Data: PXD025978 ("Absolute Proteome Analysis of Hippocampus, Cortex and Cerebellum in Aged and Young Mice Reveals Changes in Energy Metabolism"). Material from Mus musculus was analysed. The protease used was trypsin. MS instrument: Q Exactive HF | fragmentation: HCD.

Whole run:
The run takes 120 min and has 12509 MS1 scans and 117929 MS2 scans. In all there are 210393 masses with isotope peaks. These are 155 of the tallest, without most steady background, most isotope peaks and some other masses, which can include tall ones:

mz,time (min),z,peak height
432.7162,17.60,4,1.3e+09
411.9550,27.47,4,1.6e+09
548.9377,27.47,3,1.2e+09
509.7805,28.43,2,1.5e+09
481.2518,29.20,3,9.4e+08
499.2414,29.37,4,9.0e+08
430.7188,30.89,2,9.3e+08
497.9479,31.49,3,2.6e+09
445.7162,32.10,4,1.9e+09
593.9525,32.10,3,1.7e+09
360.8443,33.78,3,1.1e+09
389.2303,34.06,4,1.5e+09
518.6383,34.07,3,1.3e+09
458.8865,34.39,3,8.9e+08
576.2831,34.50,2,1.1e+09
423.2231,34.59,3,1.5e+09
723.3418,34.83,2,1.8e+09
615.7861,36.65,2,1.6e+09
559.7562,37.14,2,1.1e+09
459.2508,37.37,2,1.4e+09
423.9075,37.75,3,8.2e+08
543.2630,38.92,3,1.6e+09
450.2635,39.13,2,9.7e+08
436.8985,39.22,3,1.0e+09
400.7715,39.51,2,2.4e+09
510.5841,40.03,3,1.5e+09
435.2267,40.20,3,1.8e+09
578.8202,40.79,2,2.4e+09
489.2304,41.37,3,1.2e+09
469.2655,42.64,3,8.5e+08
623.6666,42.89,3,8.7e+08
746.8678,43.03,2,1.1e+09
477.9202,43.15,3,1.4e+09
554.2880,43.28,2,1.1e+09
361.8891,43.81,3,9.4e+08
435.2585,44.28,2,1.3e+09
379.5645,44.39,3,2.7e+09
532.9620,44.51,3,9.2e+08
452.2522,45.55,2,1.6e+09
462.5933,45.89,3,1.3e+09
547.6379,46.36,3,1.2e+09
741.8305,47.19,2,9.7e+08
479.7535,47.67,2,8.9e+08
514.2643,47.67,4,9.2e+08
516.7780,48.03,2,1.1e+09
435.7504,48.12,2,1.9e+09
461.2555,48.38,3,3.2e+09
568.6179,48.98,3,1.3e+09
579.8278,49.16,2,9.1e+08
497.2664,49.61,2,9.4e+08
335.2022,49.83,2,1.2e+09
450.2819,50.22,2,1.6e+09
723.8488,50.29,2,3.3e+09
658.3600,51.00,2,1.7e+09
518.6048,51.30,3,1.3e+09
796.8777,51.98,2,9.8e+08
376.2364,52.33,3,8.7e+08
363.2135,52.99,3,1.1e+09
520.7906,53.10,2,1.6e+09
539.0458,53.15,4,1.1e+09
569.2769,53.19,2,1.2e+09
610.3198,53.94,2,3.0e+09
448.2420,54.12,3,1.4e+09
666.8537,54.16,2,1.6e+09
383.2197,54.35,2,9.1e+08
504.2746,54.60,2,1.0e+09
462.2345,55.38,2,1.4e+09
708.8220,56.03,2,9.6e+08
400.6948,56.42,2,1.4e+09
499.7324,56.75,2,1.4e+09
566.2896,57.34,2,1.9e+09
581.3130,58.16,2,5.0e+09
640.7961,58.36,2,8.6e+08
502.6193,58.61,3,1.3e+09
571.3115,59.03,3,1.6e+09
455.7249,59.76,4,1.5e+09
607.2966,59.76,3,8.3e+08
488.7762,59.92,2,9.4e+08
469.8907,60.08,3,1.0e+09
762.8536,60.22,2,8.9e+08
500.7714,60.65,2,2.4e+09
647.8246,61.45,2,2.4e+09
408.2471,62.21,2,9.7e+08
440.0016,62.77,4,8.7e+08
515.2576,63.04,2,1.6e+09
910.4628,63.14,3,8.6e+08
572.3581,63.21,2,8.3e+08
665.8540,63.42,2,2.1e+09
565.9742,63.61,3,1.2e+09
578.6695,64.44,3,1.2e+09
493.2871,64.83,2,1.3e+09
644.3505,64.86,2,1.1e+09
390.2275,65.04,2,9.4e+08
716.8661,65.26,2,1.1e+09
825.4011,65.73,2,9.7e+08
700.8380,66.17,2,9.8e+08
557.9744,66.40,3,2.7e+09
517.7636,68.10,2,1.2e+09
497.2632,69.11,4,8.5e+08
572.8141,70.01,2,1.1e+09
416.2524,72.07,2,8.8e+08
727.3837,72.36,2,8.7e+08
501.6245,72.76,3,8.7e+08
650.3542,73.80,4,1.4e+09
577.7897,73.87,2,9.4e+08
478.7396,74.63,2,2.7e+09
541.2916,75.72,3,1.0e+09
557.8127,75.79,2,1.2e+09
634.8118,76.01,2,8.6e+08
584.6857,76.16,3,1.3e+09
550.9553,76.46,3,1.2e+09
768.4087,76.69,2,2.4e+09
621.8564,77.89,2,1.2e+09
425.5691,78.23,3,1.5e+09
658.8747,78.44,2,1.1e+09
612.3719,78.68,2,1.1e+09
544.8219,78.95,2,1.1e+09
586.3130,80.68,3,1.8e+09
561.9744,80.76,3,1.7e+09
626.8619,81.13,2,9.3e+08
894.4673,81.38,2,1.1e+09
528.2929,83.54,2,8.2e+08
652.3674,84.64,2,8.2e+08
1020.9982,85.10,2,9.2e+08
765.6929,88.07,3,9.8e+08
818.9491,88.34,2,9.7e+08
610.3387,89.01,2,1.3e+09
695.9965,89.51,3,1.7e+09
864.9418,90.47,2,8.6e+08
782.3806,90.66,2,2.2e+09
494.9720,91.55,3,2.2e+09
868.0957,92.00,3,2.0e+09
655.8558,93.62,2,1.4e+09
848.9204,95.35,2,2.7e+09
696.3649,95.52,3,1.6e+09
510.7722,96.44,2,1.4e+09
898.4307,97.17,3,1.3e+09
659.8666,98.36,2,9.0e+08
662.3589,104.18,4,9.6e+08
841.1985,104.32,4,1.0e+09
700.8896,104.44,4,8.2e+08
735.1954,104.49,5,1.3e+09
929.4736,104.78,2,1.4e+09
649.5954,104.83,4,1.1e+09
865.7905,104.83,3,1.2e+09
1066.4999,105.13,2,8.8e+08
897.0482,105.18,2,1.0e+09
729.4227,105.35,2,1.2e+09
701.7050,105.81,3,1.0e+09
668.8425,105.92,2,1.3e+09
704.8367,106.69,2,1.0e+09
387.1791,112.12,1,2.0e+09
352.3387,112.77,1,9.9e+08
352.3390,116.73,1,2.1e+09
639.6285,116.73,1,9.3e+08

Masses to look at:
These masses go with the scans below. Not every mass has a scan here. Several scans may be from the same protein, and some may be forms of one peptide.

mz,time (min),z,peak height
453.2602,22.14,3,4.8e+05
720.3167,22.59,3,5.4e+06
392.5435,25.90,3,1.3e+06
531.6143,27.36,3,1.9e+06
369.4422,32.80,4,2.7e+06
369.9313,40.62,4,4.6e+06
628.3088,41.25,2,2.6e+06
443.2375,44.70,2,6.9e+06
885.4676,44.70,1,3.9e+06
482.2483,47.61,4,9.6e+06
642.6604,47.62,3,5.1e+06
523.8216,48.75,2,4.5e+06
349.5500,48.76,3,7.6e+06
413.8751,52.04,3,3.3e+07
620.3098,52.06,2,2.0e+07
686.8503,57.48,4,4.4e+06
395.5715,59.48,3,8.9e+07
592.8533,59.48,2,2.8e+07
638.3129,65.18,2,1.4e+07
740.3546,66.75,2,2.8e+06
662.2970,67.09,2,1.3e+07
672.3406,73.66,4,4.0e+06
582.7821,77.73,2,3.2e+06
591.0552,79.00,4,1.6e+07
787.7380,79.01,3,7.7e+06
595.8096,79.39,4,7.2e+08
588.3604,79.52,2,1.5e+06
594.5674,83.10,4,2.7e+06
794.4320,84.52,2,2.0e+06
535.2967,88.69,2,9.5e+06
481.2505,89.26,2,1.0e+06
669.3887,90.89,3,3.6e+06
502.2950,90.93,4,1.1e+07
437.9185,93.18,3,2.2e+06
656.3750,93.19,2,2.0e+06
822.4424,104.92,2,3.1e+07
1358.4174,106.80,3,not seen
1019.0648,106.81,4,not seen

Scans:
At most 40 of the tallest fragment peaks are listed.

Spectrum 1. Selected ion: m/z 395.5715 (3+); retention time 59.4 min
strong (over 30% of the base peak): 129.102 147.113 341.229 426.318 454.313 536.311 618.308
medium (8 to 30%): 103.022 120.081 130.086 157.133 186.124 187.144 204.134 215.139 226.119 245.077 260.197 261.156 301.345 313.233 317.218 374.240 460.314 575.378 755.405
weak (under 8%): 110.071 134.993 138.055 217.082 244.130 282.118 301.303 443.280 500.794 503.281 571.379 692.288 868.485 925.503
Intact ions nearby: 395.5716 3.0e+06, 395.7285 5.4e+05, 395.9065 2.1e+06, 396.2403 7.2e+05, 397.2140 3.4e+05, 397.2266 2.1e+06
Identified fragments:
ion	m/z
y(1)	147.113
y(2)	261.156
y(3)	374.240
y(4)	503.281
y(5)	618.308
b(3)	341.229
b(4)	454.313
y(1)-H2O	129.102
y(1)-NH3	130.086
y(2)-NH3	244.130
a(3)	313.233
a(4)	426.318
internal DE-CO	217.082
internal DE	245.077
Proposed peptide: RALLIDELNK
Estimated probability: 0.99
Could also be: none
Protein: Anillin (Anln, Q8K298)

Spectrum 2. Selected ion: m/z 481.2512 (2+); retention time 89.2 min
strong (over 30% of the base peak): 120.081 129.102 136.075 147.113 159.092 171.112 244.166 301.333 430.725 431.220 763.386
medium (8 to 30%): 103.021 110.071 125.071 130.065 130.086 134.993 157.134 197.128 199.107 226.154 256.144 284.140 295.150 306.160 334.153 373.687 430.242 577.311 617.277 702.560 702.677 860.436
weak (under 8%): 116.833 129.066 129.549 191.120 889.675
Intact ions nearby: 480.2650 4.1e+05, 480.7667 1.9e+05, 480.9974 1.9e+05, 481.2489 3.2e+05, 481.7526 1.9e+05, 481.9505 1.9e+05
Identified fragments:
ion	m/z
y(1)	147.113
y(2)	244.166
y(3)	430.242
y(4)	577.311
y(5)	763.386
y(6)	860.436
y(6)++	430.725
b(2)	199.107
y(1)-H2O	129.102
y(1)-NH3	130.086
y(2)-H2O	226.154
y(5)-NH3++	373.687
a(2)	171.112
internal PW-CO	256.144
internal PW	284.140
internal WF-CO	306.160
internal WF	334.153
imm F	120.081
imm W	159.092
Proposed peptide: TPWFWPK
Estimated probability: 0.99
Could also be: none
Protein: G-protein coupled receptor-associated sorting protein 1 (Gprasp1, Q5U4C1)

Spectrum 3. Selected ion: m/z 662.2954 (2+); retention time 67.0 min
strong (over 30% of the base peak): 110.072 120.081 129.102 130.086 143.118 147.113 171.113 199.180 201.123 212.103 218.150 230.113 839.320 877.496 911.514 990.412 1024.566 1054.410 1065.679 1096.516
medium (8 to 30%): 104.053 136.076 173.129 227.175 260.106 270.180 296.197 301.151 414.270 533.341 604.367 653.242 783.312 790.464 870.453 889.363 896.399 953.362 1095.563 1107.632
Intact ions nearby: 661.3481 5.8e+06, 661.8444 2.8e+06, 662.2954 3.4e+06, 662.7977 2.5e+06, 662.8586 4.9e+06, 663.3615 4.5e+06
Identified fragments: none made
Proposed peptide: unidentified

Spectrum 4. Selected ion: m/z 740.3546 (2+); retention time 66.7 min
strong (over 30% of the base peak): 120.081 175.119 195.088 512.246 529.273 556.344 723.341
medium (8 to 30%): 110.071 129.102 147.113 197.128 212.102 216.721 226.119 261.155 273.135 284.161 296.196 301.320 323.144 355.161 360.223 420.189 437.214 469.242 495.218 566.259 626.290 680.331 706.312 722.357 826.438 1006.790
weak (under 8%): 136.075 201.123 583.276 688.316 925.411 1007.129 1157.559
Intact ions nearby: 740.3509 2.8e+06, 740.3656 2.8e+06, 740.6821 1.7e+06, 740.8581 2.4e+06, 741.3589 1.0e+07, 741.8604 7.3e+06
Identified fragments:
ion	m/z
y(1)	147.113
y(6)	688.316
y(10)	1157.559
b(2)	195.088
b(3)	323.144
y(1)-H2O	129.102
imm H	110.071
imm F	120.081
imm Y	136.075
Proposed peptide: GHQLQLDYFGACK
Estimated probability: 0.90
Could also be: none
Protein: SPARC-like protein 1 (Sparcl1, P70663)

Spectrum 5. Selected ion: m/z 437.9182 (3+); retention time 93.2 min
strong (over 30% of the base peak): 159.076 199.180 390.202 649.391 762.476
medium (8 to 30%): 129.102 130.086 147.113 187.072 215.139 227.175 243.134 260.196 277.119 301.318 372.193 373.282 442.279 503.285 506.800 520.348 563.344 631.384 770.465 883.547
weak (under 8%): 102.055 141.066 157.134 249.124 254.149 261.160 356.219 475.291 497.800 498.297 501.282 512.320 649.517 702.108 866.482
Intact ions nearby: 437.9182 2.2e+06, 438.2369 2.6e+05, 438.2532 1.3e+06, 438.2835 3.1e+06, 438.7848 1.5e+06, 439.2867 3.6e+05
Identified fragments:
ion	m/z
y(1)	147.113
y(4)	501.282
y(6)	770.465
y(7)	883.547
y(7)++	442.279
y(8)++	506.800
y(9)++	563.344
b(2)	187.072
y(1)-H2O	129.102
y(1)-NH3	130.086
y(8)-H2O++	497.800
a(2)	159.076
internal LEL	356.219
internal ELLR	512.320
imm E	102.055
Proposed peptide: DALELLRPWAK
Estimated probability: 0.99
Could also be: none
Protein: Tetratricopeptide repeat protein 39B (Ttc39b, Q8BYY4)

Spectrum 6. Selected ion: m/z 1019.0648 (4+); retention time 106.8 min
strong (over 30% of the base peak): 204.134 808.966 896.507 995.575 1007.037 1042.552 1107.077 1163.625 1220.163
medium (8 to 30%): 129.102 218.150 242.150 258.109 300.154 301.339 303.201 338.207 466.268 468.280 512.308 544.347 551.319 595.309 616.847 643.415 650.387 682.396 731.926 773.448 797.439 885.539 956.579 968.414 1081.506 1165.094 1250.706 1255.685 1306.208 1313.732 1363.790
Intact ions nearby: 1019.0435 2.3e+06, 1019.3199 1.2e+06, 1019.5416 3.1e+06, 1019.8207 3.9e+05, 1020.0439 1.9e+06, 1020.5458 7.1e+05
Identified fragments:
ion	m/z
y(2)	218.150
y(17)++	1007.037
y(18)++	1042.552
y(19)++	1107.077
y(20)++	1163.625
y(21)++	1220.163
y(22)++	1255.685
y(23)++	1306.208
b(3)	300.154
b(5)	512.308
b(8)	797.439
b(9)	896.507
b(10)	995.575
b(13)	1250.706
b(14)	1363.790
y(1)-H2O	129.102
internal QL	242.150
internal EQ	258.109
internal PSALV	468.280
Proposed peptide: LGELVDGLVVPSALVTAILEAPVTEPRFLEQLQELDAK
Estimated probability: 0.90
Could also be: none
Protein: Vacuolar protein sorting-associated protein 52 homolog (Vps52, Q8C754)

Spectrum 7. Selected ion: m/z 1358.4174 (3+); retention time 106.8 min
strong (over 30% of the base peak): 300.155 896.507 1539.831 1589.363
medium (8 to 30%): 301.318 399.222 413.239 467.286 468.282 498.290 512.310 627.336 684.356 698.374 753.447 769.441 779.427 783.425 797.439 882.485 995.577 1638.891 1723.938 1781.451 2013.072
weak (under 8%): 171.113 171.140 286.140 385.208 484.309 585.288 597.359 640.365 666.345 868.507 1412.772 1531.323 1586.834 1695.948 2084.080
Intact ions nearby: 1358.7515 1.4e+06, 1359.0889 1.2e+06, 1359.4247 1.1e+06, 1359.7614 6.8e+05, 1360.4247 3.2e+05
The same neutral mass as scan 6, at another charge and at about the same time. The peaks in common include that scan's b(3), b(5), b(8), b(9) and b(10).
Identified fragments:
ion	m/z
y(13)	1586.834
y(17)	2013.072
y(18)	2084.080
y(28)++	1539.831
y(29)++	1589.363
y(30)++	1638.891
y(32)++	1723.938
y(33)++	1781.451
b(2)	171.113
b(3)	300.155
b(4)	413.239
b(5)	512.310
b(6)	627.336
b(7)	684.356
b(8)	797.439
b(9)	896.507
b(10)	995.577
y(28)-NH3++	1531.323
b(7)-H2O	666.345
b(8)-H2O	779.427
a(5)	484.309
a(8)	769.441
a(9)	868.507
internal DGL	286.140
internal LVDG	385.208
internal GELV	399.222
internal PSALV	468.282
Proposed peptide: LGELVDGLVVPSALVTAILEAPVTEPRFLEQLQELDAK
Estimated probability: 0.90
Could also be: none
Protein: Vacuolar protein sorting-associated protein 52 homolog (Vps52, Q8C754)

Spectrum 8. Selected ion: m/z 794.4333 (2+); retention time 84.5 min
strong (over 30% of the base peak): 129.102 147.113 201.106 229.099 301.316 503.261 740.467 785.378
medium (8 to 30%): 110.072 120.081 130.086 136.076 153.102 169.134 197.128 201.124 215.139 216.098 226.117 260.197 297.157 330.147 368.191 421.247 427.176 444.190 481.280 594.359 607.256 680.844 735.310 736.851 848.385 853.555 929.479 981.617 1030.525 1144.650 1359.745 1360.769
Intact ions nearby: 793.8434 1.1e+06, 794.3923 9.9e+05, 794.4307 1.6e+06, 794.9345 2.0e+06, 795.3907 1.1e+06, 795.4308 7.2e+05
Identified fragments:
ion	m/z
y(1)	147.113
y(2)	260.197
y(7)	740.467
y(8)	853.555
y(9)	981.617
y(10)	1144.650
y(12)	1359.745
b(2)	229.099
b(3)	330.147
b(4)	444.190
b(5)	607.256
b(6)	735.310
b(7)	848.385
y(1)-H2O	129.102
y(1)-NH3	130.086
a(2)	201.106
internal TN	216.098
internal PQ	226.117
internal PQA	297.157
internal PQAA	368.191
internal PQAAL	481.280
internal PQAALL	594.359
imm Y	136.076
Proposed peptide: PMTNYQIPQAALLK
Estimated probability: 0.99
Could also be: none
Protein: Vacuolar protein sorting-associated protein 52 homolog (Vps52, Q8C754)

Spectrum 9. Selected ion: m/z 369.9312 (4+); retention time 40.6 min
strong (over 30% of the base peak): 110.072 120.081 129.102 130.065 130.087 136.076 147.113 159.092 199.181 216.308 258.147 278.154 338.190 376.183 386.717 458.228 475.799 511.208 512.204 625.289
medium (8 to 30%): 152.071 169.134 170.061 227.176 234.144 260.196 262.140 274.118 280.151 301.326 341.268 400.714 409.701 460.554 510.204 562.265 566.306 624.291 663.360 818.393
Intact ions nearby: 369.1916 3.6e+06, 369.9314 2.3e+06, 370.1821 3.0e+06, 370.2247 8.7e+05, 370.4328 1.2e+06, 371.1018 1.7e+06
Identified fragments:
ion	m/z
y(1)	147.113
y(2)	262.140
y(3)	376.183
y(4)	562.265
y(10)+++	460.554
b(5)	663.360
b(6)++	400.714
b(7)++	458.228
y(1)-H2O	129.102
y(1)-NH3	130.087
a(2)	169.134
internal VRFY	566.306
imm H	110.072
imm F	120.081
imm Y	136.076
imm W	159.092
Proposed peptide: PVRFYHDWNDK
Estimated probability: 0.99
Could also be: none
Protein: Obg-like ATPase 1 (Ola1, Q9CZ30)

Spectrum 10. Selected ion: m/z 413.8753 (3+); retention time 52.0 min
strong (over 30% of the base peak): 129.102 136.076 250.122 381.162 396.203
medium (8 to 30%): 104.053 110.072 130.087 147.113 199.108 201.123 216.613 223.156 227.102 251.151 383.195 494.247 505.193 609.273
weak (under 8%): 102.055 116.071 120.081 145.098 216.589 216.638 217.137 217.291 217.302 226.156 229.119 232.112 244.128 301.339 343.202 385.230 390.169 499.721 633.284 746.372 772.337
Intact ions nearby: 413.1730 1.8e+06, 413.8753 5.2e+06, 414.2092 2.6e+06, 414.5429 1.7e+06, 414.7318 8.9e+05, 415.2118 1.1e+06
Identified fragments:
ion	m/z
y(1)	147.113
y(2)	250.122
y(3)	381.162
y(4)	494.247
y(5)	609.273
y(6)	772.337
y(8)++	499.721
b(6)	746.372
y(1)-H2O	129.102
y(1)-NH3	130.087
y(2)-H2O	232.112
internal PEYD	505.193
imm E	102.055
imm M	104.053
imm Y	136.076
Proposed peptide: LKPEYDIMCK
Estimated probability: 0.99
Could also be: none
Protein: Obg-like ATPase 1 (Ola1, Q9CZ30)

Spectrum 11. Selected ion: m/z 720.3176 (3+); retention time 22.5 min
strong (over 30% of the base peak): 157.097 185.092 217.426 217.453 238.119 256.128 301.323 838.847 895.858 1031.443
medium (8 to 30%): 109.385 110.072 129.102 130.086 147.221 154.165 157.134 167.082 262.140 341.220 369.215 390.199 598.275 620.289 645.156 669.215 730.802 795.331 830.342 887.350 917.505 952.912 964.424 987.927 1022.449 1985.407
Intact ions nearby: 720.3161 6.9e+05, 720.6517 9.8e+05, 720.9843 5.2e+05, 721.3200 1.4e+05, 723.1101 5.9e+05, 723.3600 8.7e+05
Identified fragments:
ion	m/z
y(2)	262.140
y(3)	390.199
y(5)	620.289
y(8)	964.424
y(12)++	730.802
y(13)++	795.331
y(14)++	838.847
y(15)++	895.858
y(17)++	987.927
y(18)++	1031.443
b(2)	185.092
b(3)	256.128
b(4)	369.215
b(11)++	598.275
y(1)-H2O	129.102
y(1)-NH3	130.086
y(14)-NH3++	830.342
y(15)-NH3++	887.350
y(18)-H2O++	1022.449
b(2)-H2O	167.082
b(3)-H2O	238.119
a(2)	157.097
a(4)	341.220
imm H	110.072
Proposed peptide: PSALNSEEETHEQSTEQDK
Estimated probability: 0.99
Could also be: none
Protein: SPARC-like protein 1 (Sparcl1, P70663)

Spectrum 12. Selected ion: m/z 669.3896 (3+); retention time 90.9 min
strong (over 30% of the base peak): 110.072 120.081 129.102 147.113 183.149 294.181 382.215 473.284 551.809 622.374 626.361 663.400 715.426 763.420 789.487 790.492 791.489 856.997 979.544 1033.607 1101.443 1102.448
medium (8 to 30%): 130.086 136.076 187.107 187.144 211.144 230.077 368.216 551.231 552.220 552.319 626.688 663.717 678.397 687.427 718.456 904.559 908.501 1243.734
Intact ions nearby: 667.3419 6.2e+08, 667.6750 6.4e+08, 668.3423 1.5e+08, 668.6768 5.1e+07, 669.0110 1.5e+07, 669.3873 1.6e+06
Identified fragments:
ion	m/z
y(1)	147.113
y(2)	294.181
y(5)	678.397
y(6)	791.489
y(7)	904.559
y(8)	1033.607
y(10)	1243.734
y(10)++	622.374
b(6)	626.361
b(7)	763.420
b(7)++	382.215
b(10)++	551.809
b(15)++	856.997
y(1)-H2O	129.102
y(1)-NH3	130.086
p-NH3+++	663.717
internal PI-CO	183.149
internal PI	211.144
imm H	110.072
imm F	120.081
Proposed peptide: RLLAGDHPIELLLRDFK
Estimated probability: 0.99
Could also be: none
Protein: SPARC-like protein 1 (Sparcl1, P70663)

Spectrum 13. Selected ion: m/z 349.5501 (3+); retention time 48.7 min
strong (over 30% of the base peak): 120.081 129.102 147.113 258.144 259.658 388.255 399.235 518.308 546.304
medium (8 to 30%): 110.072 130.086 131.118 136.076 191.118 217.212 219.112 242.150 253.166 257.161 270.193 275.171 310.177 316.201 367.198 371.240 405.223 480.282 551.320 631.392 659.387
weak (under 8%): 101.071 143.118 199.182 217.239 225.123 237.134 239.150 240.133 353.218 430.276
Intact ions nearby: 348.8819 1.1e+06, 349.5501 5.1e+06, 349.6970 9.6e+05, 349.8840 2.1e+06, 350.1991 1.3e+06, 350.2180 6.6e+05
Identified fragments:
ion	m/z
y(1)	147.113
y(2)	275.171
y(3)	388.255
b(2)	270.193
b(3)	399.235
b(4)	546.304
b(5)	659.387
y(1)-H2O	129.102
y(1)-NH3	130.086
y(2)-H2O	257.161
y(2)-NH3	258.144
b(2)-NH3	253.166
b(3)-H2O++	191.118
a(3)	371.240
a(4)	518.308
a(5)	631.392
internal LQ	242.150
imm Q	101.071
imm F	120.081
Proposed peptide: IREFILQK
Estimated probability: 0.99
Could also be: none
Protein: Vacuolar protein sorting-associated protein 52 homolog (Vps52, Q8C754)

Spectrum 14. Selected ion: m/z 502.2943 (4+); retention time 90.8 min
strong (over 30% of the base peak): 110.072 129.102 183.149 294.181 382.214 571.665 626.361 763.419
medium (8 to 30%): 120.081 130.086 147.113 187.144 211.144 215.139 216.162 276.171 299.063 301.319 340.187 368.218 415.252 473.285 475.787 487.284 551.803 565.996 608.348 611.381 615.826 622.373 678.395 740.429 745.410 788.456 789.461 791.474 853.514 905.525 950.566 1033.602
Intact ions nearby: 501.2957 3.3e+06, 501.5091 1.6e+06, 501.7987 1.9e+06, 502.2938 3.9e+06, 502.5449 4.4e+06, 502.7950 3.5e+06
Same neutral mass as scan 12, in a different charge state and at about the same time. Recurring here: scan 12's b(7)++, b(10)++, y(1), y(2), y(5), y(6), y(8) and y(10)++.
Identified fragments:
ion	m/z
y(1)	147.113
y(2)	294.181
y(5)	678.395
y(6)	791.474
y(8)	1033.602
y(10)++	622.373
y(10)+++	415.252
b(6)	626.361
b(7)	763.419
b(7)++	382.214
b(9)++	487.284
b(10)++	551.803
b(11)++	608.348
b(15)+++	571.665
y(1)-H2O	129.102
y(1)-NH3	130.086
y(2)-H2O	276.171
b(7)-H2O	745.410
internal PI-CO	183.149
internal PI	211.144
internal PIE	340.187
imm H	110.072
imm F	120.081
Proposed peptide: RLLAGDHPIELLLRDFK
Estimated probability: 0.99
Could also be: none
Protein: SPARC-like protein 1 (Sparcl1, P70663)

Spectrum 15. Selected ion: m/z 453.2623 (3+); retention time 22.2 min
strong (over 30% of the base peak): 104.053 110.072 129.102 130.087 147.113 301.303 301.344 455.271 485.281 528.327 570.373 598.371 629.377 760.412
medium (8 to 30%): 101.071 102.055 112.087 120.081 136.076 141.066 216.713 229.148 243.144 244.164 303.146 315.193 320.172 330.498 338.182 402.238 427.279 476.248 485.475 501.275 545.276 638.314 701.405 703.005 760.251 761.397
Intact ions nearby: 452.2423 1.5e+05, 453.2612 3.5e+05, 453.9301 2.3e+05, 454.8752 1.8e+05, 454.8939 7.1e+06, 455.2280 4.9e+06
Identified fragments:
ion	m/z
y(1)	147.113
y(2)	244.164
y(5)	528.327
y(6)	629.377
y(6)++	315.193
y(7)	760.412
y(9)++	501.275
b(4)	485.281
b(4)++	243.144
b(5)	598.371
y(1)-H2O	129.102
y(1)-NH3	130.087
a(5)	570.373
imm Q	101.071
imm M	104.053
imm R-NH3	112.087
Proposed peptide: VRTQIMTGARPK
Estimated probability: 0.99
Could also be: none
Protein: G-protein coupled receptor-associated sorting protein 1 (Gprasp1, Q5U4C1)

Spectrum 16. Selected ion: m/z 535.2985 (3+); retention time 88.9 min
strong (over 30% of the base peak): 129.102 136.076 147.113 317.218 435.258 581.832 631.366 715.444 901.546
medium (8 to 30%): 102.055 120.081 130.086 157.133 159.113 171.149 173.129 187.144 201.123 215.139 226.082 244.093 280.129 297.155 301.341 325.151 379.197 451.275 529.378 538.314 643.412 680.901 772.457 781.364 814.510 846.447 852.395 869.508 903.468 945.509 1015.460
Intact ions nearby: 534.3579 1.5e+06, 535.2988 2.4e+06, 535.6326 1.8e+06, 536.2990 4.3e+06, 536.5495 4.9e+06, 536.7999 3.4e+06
Identified fragments:
ion	m/z
y(1)	147.113
y(3)	317.218
y(3)++	159.113
y(9)++	538.314
y(10)++	581.832
y(11)++	631.366
y(12)++	680.901
b(2)	244.093
b(8)	945.509
y(1)-H2O	129.102
y(1)-NH3	130.086
b(2)-H2O	226.082
b(3)-H2O	325.151
a(1)	102.055
internal SL-CO	173.129
internal SL	201.123
imm F	120.081
Proposed peptide: ENVVSLFRQVDGLK
Estimated probability: 0.99
Could also be: none
Protein: Tetratricopeptide repeat protein 39B (Ttc39b, Q8BYY4)

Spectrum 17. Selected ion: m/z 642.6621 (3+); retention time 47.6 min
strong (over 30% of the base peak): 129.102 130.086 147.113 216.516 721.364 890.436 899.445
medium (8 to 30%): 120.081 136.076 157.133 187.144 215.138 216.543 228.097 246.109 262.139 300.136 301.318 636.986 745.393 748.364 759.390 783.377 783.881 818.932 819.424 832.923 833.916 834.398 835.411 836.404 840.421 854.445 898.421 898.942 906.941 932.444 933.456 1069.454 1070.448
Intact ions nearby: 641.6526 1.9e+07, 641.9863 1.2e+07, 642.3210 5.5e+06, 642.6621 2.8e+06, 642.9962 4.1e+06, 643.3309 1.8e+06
Identified fragments:
ion	m/z
y(1)	147.113
y(2)	262.139
y(15)++	906.941
b(13)++	759.390
b(14)++	832.923
b(15)++	890.436
y(1)-H2O	129.102
y(1)-NH3	130.086
a(2)	157.133
p-NH3+++	636.986
imm F	120.081
imm Y	136.076
Proposed peptide: IATRIYEENDRGVFDK
Estimated probability: 0.90
Could also be: none
Protein: Secretogranin-3 (Scg3, P47867)

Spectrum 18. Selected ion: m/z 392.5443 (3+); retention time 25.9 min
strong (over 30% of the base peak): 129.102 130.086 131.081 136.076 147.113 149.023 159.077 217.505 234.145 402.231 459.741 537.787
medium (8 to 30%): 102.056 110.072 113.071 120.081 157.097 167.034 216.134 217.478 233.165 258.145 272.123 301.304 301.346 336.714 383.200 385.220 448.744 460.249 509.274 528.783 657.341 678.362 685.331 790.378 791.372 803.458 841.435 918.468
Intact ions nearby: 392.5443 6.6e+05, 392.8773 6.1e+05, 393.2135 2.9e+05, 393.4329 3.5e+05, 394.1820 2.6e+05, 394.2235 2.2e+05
Identified fragments:
ion	m/z
y(1)	147.113
y(2)	234.145
y(6)	803.458
y(6)++	402.231
y(7)	918.468
y(7)++	459.741
y(8)++	509.274
y(9)++	537.787
b(2)	159.077
b(3)	258.145
y(1)-H2O	129.102
y(1)-NH3	130.086
y(2)-H2O	216.134
y(9)-H2O++	528.783
a(2)	131.081
internal GV	157.097
internal GVD	272.123
internal DLR	385.220
imm H	110.072
imm Y	136.076
Proposed peptide: TGVDLRHYSK
Estimated probability: 0.99
Could also be: none
Protein: Vacuolar protein sorting-associated protein 52 homolog (Vps52, Q8C754)

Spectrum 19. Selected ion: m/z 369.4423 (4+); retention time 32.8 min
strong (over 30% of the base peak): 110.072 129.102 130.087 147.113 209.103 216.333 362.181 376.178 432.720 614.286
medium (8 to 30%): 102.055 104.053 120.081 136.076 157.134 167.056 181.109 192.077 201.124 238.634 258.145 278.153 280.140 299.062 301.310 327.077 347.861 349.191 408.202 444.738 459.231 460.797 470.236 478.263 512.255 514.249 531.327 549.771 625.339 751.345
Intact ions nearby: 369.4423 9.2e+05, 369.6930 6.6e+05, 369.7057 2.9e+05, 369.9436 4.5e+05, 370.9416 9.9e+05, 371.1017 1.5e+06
Identified fragments:
ion	m/z
y(1)	147.113
y(2)	278.153
y(3)	349.191
y(4)	512.255
y(5)	625.339
y(12)+++	459.231
b(2)	201.124
y(1)-H2O	129.102
y(1)-NH3	130.087
internal TRPD	470.236
imm M	104.053
imm H	110.072
imm Y	136.076
Proposed peptide: VTRPDSGHLYAMK
Estimated probability: 0.99
Could also be: none
Protein: Ribosomal protein S6 kinase alpha-1 (Rps6ka1, P18653)

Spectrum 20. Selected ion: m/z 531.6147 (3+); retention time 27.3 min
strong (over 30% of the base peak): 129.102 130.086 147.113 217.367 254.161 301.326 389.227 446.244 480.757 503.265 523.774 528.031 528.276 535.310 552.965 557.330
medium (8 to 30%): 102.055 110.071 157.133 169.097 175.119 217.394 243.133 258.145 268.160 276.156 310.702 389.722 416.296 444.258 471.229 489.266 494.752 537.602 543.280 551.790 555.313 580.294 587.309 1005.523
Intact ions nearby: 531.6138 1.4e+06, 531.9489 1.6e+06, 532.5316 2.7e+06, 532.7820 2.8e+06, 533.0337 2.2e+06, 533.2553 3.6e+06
Identified fragments:
ion	m/z
y(1)	147.113
b(4)	535.310
b(4)++	268.160
y(1)-H2O	129.102
y(1)-NH3	130.086
y(4)-H2O	503.265
b(9)-NH3++	528.276
imm E	102.055
imm H	110.071
Proposed peptide: IHQRIHTGENPYK
Estimated probability: 0.25
Could also be: DVRGHLENNPALEK as its M+1 isotope (prob. 0.10)
More than one sequence is compatible with the scan.
Protein: Zinc finger protein 268 (Zfp268, B1ASQ7), if the peptide is right

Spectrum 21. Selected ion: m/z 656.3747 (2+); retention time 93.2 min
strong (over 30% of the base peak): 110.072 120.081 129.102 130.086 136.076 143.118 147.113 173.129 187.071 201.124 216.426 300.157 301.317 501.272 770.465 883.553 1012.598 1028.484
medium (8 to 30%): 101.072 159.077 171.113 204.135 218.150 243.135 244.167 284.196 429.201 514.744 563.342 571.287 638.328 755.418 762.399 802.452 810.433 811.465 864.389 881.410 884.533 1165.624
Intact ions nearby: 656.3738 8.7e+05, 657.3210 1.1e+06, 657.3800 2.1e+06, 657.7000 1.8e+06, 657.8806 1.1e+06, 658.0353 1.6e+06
Same neutral mass as scan 5, at another charge and at about the same time. Shared peaks include scan 5's b(2), y(1), y(6), y(7) and y(9)++.
Identified fragments:
ion	m/z
y(1)	147.113
y(2)	218.150
y(6)	770.465
y(7)	883.553
y(8)	1012.598
y(9)++	563.342
b(2)	187.071
b(3)	300.157
b(4)	429.201
b(7)	811.465
b(10)	1165.624
y(1)-H2O	129.102
y(1)-NH3	130.086
y(2)-NH3	201.124
a(2)	159.077
Proposed peptide: DALELLRPWAK
Estimated probability: 0.99
Could also be: none
Protein: Tetratricopeptide repeat protein 39B (Ttc39b, Q8BYY4)

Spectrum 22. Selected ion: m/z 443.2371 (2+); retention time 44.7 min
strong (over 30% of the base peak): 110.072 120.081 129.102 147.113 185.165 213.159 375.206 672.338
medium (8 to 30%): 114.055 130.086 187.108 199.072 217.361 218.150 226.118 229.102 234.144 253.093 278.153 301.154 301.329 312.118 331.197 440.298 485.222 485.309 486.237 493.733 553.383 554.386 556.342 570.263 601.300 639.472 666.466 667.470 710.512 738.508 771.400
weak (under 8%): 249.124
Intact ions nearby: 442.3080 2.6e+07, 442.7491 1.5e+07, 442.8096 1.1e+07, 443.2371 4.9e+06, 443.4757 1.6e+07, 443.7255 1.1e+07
Identified fragments:
ion	m/z
y(1)	147.113
y(4)	485.309
y(5)	556.342
b(1)	114.055
y(1)-H2O	129.102
y(1)-NH3	130.086
b(3)-H2O	312.118
Proposed peptide: (ac)-ADTAPQLK
Estimated probability: 0.90
Could also be: none
Protein: m7GpppX diphosphatase (Dcps, Q9DAR7)

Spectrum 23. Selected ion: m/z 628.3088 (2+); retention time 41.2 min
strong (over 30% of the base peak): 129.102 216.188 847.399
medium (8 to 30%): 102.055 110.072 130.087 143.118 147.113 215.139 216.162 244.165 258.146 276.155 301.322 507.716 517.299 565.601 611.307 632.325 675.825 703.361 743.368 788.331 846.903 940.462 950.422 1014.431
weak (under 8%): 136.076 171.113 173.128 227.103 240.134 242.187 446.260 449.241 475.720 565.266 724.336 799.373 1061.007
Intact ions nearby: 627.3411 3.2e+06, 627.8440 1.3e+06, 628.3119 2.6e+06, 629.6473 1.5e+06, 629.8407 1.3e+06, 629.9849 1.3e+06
Relative to scan 10, this peptide measures about 16.00 Da heavier. Recurring here: scan 10's y(1). Shifted by that mass, divided by the ion's charge: that scan's y(6) to 788.331, y(8)++ to 507.716.
Identified fragments:
ion	m/z
y(1)	147.113
y(6)	788.331
y(8)	1014.431
y(8)++	507.716
b(2)	242.187
y(1)-H2O	129.102
y(1)-NH3	130.087
y(6)-CH4SO	724.336
y(8)-CH4SO++	475.720
imm E	102.055
imm Y	136.076
Proposed peptide: LKPEYDIM(ox)CK
Estimated probability: 0.90
Could also be: none
Protein: Obg-like ATPase 1 (Ola1, Q9CZ30)
Apparently also in the isolation window: IETQRDIHQRANDDLADAGLEK, 4+, precursor 627.82. Ions: y(2) 276.155, y(4) 446.260, y(5) 517.299, y(6) 632.325, y(7) 703.361, b(6) 743.368

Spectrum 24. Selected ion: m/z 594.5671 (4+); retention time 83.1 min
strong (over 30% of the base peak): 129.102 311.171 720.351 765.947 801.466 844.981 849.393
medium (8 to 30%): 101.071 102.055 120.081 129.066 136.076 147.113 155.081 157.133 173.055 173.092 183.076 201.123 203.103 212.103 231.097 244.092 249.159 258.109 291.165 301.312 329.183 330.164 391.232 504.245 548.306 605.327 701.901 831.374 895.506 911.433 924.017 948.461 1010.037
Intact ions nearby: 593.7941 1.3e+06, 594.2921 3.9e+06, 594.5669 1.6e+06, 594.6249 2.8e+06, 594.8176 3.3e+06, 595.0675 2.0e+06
Identified fragments:
ion	m/z
y(1)	147.113
y(13)++	765.947
y(14)++	801.466
y(15)++	844.981
y(16)++	895.506
y(17)++	924.017
y(19)++	1010.037
b(3)	258.109
y(1)-H2O	129.102
b(2)-H2O	183.076
a(1)	102.055
a(2)	173.092
imm Q	101.071
imm F	120.081
Proposed peptide: EAGVGN(deam)GTSAPVRLPFSGFRVQK
Estimated probability: 0.90
Could also be: none
Protein: m7GpppX diphosphatase (Dcps, Q9DAR7)

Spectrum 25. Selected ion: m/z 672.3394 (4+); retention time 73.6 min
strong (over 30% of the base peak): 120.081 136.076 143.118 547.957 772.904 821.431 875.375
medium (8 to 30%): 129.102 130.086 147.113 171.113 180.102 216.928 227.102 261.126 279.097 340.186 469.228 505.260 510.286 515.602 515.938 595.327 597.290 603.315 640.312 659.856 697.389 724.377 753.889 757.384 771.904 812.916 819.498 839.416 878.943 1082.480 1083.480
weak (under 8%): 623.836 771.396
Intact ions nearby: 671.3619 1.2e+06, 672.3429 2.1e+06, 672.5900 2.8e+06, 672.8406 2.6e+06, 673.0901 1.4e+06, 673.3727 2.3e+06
Identified fragments:
ion	m/z
y(1)	147.113
y(11)++	603.315
y(12)++	659.856
y(13)++	724.377
y(14)++	772.904
y(14)+++	515.602
y(15)++	821.431
y(15)+++	547.957
y(16)++	878.943
y(22)+++	839.416
b(2)	171.113
y(1)-H2O	129.102
y(1)-NH3	130.086
y(15)-NH3++	812.916
a(2)	143.118
internal PE	227.102
internal YD	279.097
internal IPE	340.186
internal PELE	469.228
internal PELEQ	597.290
imm Y	136.076
y(14)+++ iso1	515.938
Proposed peptide: GIPELEQYDPPELADSSSRAVREK
Estimated probability: 0.90
Could also be: none
Protein: N-terminal kinase-like protein (Scyl1, Q9EQC5)

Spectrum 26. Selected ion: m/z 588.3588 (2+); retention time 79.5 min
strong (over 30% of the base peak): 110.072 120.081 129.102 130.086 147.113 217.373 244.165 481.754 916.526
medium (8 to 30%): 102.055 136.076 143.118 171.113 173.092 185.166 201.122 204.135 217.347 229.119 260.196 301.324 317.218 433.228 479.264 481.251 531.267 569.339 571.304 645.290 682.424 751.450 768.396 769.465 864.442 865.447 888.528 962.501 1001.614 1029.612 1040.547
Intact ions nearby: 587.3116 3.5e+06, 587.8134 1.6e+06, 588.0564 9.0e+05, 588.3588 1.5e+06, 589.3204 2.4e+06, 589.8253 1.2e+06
Identified fragments:
ion	m/z
y(1)	147.113
y(2)	260.196
b(5)	569.339
b(6)	682.424
b(7)	769.465
b(8)	916.526
b(9)	1029.612
y(1)-H2O	129.102
y(1)-NH3	130.086
y(9)-H2O	1001.614
b(7)-H2O	751.450
a(8)	888.528
imm F	120.081
Proposed peptide: RTTPLLSFLK
Estimated probability: 0.99
Could also be: none
Protein: UPF3 regulator of nonsense transcripts homolog B (yeast) (Upf3b, Q3ULL6)

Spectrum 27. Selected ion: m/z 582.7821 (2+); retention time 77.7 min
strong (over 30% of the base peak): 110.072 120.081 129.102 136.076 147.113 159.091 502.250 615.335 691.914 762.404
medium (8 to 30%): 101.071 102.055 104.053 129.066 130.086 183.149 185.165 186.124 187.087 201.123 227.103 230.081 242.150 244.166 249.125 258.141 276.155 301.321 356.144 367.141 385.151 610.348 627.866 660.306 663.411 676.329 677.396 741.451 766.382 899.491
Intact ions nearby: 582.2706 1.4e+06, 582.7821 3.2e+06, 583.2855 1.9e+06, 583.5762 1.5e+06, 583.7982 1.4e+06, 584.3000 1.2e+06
Identified fragments:
ion	m/z
y(1)	147.113
y(2)	276.155
y(4)	502.250
y(5)	615.335
y(6)	762.404
y(1)-H2O	129.102
y(1)-NH3	130.086
b(3)-H2O	385.151
a(1)	102.055
internal PE	227.103
internal PEE	356.144
imm F	120.081
imm W	159.091
Proposed peptide: ESWFLPEEK
Estimated probability: 0.99
Could also be: none
Protein: G-protein coupled receptor-associated sorting protein 1 (Gprasp1, Q5U4C1)

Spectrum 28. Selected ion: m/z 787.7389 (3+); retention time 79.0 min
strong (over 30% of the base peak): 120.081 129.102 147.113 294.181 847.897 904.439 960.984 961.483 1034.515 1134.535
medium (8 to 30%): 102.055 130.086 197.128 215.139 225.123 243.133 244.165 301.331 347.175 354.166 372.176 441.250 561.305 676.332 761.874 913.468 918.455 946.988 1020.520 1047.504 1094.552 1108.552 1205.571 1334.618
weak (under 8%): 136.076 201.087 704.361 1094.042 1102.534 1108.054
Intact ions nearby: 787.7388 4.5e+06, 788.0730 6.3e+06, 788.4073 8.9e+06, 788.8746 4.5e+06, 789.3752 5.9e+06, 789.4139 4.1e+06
Identified fragments:
ion	m/z
y(1)	147.113
y(2)	294.181
y(3)	441.250
b(11)++	704.361
b(12)++	761.874
b(14)++	847.897
b(15)++	904.439
b(16)++	960.984
b(17)++	1034.515
b(18)++	1108.054
y(1)-H2O	129.102
y(1)-NH3	130.086
imm E	102.055
imm F	120.081
imm Y	136.076
b(16)++ iso1	961.483
b(18)++ iso1	1108.552
Proposed peptide: YRQQGRNYIVEDGDIIFFK
Estimated probability: 0.90
Could also be: none
Protein: Obg-like ATPase 1 (Ola1, Q9CZ30)

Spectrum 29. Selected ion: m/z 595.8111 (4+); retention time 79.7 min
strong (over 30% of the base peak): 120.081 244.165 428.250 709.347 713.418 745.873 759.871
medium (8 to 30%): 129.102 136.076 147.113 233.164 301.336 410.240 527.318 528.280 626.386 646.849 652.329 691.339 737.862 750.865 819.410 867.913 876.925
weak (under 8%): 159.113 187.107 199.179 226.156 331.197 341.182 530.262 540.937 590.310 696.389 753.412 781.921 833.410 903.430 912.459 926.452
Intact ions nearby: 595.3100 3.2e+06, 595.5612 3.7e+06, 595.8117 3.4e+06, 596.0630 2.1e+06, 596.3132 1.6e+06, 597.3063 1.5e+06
Identified fragments:
ion	m/z
y(1)	147.113
y(9)++	590.310
y(10)++	646.849
y(11)++	696.389
y(12)++	753.412
y(13)++	781.921
y(1)-H2O	129.102
y(4)-NH3	530.262
a(2)	233.164
imm F	120.081
imm Y	136.076
Proposed peptide: IFGVDANTGNVLAYERLDREK
Estimated probability: 0.90
Could also be: none
Protein: Cadherin-5 (Cdh5, P55284)

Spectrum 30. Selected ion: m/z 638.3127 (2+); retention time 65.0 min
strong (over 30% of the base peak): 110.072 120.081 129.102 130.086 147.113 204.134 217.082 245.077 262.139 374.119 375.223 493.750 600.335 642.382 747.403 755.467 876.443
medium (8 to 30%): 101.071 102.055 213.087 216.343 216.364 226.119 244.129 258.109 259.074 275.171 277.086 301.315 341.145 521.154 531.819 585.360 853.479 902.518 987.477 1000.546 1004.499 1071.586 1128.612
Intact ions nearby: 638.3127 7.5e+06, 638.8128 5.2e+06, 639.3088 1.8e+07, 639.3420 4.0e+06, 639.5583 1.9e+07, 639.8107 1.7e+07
Identified fragments:
ion	m/z
y(1)	147.113
y(2)	262.139
y(3)	375.223
y(5)	585.360
y(6)	642.382
y(7)	755.467
b(2)	245.077
b(3)	374.119
b(4)	521.154
y(1)-H2O	129.102
y(1)-NH3	130.086
y(2)-H2O	244.129
a(2)	217.082
internal EM(ox)-H2O	259.074
internal EM(ox)	277.086
imm E	102.055
Proposed peptide: DEEM(ox)IGPILDK
Estimated probability: 0.99
Could also be: none
Protein: Obg-like ATPase 1 (Ola1, Q9CZ30)

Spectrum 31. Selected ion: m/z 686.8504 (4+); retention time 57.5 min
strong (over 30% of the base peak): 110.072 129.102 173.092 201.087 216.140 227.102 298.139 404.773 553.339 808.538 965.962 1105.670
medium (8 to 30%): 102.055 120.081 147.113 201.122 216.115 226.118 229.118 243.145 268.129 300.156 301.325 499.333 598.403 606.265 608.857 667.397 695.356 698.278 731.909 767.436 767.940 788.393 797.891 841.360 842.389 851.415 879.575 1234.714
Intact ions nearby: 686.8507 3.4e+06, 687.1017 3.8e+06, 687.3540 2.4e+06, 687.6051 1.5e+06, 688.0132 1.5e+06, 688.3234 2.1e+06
Identified fragments:
ion	m/z
y(1)	147.113
y(4)	499.333
y(5)	598.403
y(7)	808.538
y(7)++	404.773
y(8)	879.575
y(10)	1105.670
y(10)++	553.339
y(11)	1234.714
y(12)++	667.397
y(13)++	731.909
y(14)++	767.436
b(2)	201.087
b(8)	841.360
b(12)++	606.265
y(1)-H2O	129.102
y(11)-H2O++	608.857
a(2)	173.092
internal EV-CO	201.122
internal EP	227.102
internal EV	229.118
internal NK	243.145
internal PEA	298.139
internal AEV	300.156
imm E	102.055
y(14)++ iso1	767.940
Proposed peptide: AENKPGDENANAAEVEPEAPLVVRPK
Estimated probability: 0.90
Could also be: none
Protein: G-protein coupled receptor-associated sorting protein 1 (Gprasp1, Q5U4C1)

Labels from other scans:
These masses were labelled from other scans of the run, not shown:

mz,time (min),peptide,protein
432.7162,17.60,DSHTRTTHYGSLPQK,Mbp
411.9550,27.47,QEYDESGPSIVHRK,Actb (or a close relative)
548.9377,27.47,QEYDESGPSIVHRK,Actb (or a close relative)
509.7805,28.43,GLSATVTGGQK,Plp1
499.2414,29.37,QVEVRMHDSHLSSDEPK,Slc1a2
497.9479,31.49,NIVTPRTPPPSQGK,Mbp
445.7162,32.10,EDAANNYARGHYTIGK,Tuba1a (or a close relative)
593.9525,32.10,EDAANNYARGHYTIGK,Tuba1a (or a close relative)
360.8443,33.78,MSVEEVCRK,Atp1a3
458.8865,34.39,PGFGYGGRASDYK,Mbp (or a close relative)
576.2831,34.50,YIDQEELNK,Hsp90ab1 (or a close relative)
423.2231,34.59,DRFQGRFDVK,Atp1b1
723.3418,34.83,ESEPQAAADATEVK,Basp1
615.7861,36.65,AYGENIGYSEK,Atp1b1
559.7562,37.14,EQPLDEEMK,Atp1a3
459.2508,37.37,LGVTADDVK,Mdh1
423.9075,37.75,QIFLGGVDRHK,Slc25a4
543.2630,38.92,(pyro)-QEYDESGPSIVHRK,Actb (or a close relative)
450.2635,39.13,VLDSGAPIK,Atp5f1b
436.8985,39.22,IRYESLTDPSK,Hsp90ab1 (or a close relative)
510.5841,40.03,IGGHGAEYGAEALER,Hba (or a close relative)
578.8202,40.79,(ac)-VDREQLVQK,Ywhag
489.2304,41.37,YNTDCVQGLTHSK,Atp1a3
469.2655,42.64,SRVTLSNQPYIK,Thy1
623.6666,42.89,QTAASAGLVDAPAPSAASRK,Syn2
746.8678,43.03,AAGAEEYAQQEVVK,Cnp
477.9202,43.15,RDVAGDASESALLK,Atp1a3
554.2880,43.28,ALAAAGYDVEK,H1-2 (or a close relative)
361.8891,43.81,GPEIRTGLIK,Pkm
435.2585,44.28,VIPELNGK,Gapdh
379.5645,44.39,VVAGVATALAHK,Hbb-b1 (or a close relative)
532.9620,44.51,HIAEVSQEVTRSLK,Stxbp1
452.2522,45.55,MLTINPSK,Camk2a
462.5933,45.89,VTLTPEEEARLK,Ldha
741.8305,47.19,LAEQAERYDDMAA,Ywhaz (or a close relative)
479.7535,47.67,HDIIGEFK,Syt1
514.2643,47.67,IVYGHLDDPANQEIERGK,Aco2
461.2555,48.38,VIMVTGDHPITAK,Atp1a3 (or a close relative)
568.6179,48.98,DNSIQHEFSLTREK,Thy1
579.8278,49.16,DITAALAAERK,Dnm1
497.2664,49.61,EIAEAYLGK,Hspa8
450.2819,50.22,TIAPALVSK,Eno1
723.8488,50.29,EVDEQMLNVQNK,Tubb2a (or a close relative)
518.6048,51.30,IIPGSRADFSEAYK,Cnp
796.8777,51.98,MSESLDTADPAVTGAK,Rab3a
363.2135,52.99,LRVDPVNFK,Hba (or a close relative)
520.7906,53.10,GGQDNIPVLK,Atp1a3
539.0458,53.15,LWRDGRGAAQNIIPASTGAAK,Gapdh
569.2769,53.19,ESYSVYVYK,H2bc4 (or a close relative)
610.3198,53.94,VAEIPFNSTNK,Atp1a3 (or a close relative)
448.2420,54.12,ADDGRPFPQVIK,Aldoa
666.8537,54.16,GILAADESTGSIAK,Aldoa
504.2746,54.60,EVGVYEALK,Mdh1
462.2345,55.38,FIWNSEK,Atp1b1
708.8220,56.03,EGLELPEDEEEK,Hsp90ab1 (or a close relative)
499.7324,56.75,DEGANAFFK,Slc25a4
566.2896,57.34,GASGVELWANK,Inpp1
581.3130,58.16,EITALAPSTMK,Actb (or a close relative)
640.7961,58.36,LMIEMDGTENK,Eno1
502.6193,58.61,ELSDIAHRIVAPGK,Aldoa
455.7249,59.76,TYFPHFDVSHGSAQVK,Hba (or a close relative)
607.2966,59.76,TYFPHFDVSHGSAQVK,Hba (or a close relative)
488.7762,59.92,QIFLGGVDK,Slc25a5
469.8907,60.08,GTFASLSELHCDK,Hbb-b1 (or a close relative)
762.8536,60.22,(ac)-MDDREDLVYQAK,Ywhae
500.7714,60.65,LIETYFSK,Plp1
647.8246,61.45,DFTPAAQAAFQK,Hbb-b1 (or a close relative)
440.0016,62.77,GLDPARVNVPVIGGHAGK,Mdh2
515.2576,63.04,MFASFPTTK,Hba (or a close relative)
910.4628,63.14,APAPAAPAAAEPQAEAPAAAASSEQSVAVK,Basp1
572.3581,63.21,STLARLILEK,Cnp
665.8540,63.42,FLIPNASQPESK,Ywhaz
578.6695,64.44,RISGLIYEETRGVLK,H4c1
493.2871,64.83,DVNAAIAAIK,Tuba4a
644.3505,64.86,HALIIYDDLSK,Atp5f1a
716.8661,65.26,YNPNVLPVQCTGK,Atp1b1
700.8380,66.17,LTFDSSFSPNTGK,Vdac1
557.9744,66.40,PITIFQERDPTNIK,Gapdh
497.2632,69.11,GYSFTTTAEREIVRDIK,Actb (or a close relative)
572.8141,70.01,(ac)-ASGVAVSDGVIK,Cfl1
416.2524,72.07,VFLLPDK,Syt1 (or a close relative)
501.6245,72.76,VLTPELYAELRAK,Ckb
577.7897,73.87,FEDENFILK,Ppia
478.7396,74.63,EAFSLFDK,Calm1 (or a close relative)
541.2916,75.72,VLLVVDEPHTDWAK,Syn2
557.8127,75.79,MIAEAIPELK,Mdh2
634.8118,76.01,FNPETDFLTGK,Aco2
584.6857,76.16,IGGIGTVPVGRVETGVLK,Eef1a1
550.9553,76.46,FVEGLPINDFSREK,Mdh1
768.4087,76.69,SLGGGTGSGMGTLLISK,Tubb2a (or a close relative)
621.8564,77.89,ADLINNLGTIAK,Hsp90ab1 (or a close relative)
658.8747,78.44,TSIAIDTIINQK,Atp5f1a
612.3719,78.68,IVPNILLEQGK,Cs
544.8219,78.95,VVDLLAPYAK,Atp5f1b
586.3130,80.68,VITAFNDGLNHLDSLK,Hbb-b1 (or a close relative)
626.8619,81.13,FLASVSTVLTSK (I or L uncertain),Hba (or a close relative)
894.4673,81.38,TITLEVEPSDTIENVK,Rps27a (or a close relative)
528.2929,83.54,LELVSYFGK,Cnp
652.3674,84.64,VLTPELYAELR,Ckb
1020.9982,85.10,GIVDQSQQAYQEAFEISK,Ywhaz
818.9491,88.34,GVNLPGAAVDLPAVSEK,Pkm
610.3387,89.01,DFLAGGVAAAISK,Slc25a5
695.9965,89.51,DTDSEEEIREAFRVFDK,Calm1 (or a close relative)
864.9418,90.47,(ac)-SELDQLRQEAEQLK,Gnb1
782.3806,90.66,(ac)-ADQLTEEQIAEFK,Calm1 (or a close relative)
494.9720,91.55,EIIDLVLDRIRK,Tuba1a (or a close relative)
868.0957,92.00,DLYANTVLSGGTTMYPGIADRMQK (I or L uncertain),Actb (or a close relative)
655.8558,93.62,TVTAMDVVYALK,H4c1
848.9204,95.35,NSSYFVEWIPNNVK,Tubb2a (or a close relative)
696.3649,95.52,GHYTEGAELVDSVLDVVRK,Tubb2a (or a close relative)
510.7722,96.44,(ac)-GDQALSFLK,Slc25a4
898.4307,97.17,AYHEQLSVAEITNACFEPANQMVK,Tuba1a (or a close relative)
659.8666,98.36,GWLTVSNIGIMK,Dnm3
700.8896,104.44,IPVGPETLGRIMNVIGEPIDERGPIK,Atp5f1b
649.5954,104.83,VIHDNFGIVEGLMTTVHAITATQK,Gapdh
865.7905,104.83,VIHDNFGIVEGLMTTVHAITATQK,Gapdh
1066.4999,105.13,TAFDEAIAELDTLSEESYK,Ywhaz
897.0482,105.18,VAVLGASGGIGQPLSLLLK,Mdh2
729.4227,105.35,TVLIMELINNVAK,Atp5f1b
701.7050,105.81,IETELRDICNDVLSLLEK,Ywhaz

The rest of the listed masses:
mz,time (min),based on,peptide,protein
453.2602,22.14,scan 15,VRTQIMTGARPK,Gprasp1
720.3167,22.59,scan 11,PSALNSEEETHEQSTEQDK,Sparcl1
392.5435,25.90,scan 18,TGVDLRHYSK,Vps52
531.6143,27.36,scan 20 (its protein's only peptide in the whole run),IHQRIHTGENPYK (only a guess),"Zfp268, if the peptide is right (rests on one peptide)"
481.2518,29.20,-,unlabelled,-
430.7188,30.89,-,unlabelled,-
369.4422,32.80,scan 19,VTRPDSGHLYAMK,Rps6ka1
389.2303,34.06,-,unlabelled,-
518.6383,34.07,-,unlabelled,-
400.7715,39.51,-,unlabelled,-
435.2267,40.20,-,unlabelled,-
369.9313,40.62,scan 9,PVRFYHDWNDK,Ola1
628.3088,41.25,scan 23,LKPEYDIM(ox)CK,Ola1
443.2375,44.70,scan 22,(ac)-ADTAPQLK,Dcps
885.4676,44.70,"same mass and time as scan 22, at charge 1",(ac)-ADTAPQLK,Dcps
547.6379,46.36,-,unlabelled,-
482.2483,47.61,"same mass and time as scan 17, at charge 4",IATRIYEENDRGVFDK,Scg3
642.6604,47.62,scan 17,IATRIYEENDRGVFDK,Scg3
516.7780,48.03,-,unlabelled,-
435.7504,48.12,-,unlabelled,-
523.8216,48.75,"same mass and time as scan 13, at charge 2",IREFILQK,Vps52
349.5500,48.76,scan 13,IREFILQK,Vps52
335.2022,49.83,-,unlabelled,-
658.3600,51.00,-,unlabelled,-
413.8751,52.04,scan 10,LKPEYDIMCK,Ola1
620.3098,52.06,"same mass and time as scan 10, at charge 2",LKPEYDIMCK,Ola1
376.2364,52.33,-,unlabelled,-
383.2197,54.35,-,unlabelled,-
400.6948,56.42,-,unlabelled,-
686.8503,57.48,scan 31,AENKPGDENANAAEVEPEAPLVVRPK,Gprasp1
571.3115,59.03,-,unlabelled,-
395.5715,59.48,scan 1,RALLIDELNK,Anln
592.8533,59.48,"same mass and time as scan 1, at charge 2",RALLIDELNK,Anln
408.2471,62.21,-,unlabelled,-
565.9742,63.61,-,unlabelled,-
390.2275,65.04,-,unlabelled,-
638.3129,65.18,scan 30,DEEM(ox)IGPILDK,Ola1
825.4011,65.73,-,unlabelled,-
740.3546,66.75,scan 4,GHQLQLDYFGACK,Sparcl1
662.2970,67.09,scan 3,unlabelled,-
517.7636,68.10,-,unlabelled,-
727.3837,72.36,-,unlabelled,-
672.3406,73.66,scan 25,GIPELEQYDPPELADSSSRAVREK,Scyl1
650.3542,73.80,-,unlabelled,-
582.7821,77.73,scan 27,ESWFLPEEK,Gprasp1
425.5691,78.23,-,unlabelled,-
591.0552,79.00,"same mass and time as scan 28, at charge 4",YRQQGRNYIVEDGDIIFFK,Ola1
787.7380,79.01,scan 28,YRQQGRNYIVEDGDIIFFK,Ola1
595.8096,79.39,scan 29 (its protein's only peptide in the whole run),IFGVDANTGNVLAYERLDREK,Cdh5 (rests on one peptide)
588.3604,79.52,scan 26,RTTPLLSFLK,Upf3b
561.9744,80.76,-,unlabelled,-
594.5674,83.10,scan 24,EAGVGN(deam)GTSAPVRLPFSGFRVQK,Dcps
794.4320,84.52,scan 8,PMTNYQIPQAALLK,Vps52
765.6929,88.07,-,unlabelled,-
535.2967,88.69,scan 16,ENVVSLFRQVDGLK,Ttc39b
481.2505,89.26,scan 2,TPWFWPK,Gprasp1
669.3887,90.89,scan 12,RLLAGDHPIELLLRDFK,Sparcl1
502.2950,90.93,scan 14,RLLAGDHPIELLLRDFK,Sparcl1
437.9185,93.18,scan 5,DALELLRPWAK,Ttc39b
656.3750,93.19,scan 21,DALELLRPWAK,Ttc39b
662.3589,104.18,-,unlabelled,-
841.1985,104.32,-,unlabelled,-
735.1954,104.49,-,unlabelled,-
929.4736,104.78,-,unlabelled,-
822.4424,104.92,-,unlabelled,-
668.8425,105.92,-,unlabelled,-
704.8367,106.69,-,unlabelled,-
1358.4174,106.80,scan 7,LGELVDGLVVPSALVTAILEAPVTEPRFLEQLQELDAK,Vps52
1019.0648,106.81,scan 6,LGELVDGLVVPSALVTAILEAPVTEPRFLEQLQELDAK,Vps52
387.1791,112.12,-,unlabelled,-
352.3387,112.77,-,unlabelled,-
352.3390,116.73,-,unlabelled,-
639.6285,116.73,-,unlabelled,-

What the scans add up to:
- Scans 2, 15, 27 and 31: 4 peptides of G-protein coupled receptor-associated sorting protein 1 (Gprasp1, Q5U4C1). These scans cover residues 14-51, 258-264 and 352-360 of its 1347 residues.
- Scans 4, 11, 12 and 14: 3 peptides of SPARC-like protein 1 (Sparcl1, P70663). These scans cover residues 65-83, 484-496 and 552-568 of its 650 residues.
- Scans 5, 16 and 21: 2 peptides of Tetratricopeptide repeat protein 39B (Ttc39b, Q8BYY4). These scans cover residues 88-98 and 424-437 of its 617 residues.
- Scans 6, 7, 8, 13 and 18: 4 peptides of Vacuolar protein sorting-associated protein 52 homolog (Vps52, Q8C754). These scans cover residues 76-85, 168-205, 238-245 and 252-265 of its 723 residues.
- Scans 9, 10, 23, 28 and 30: 4 peptides of Obg-like ATPase 1 (Ola1, Q9CZ30). These scans cover residues 156-166, 179-188, 199-209 and 368-386 of its 396 residues.
- Scans 22 and 24: 2 peptides of m7GpppX diphosphatase (Dcps, Q9DAR7). These scans cover residues 2-9 and 28-50 of its 338 residues.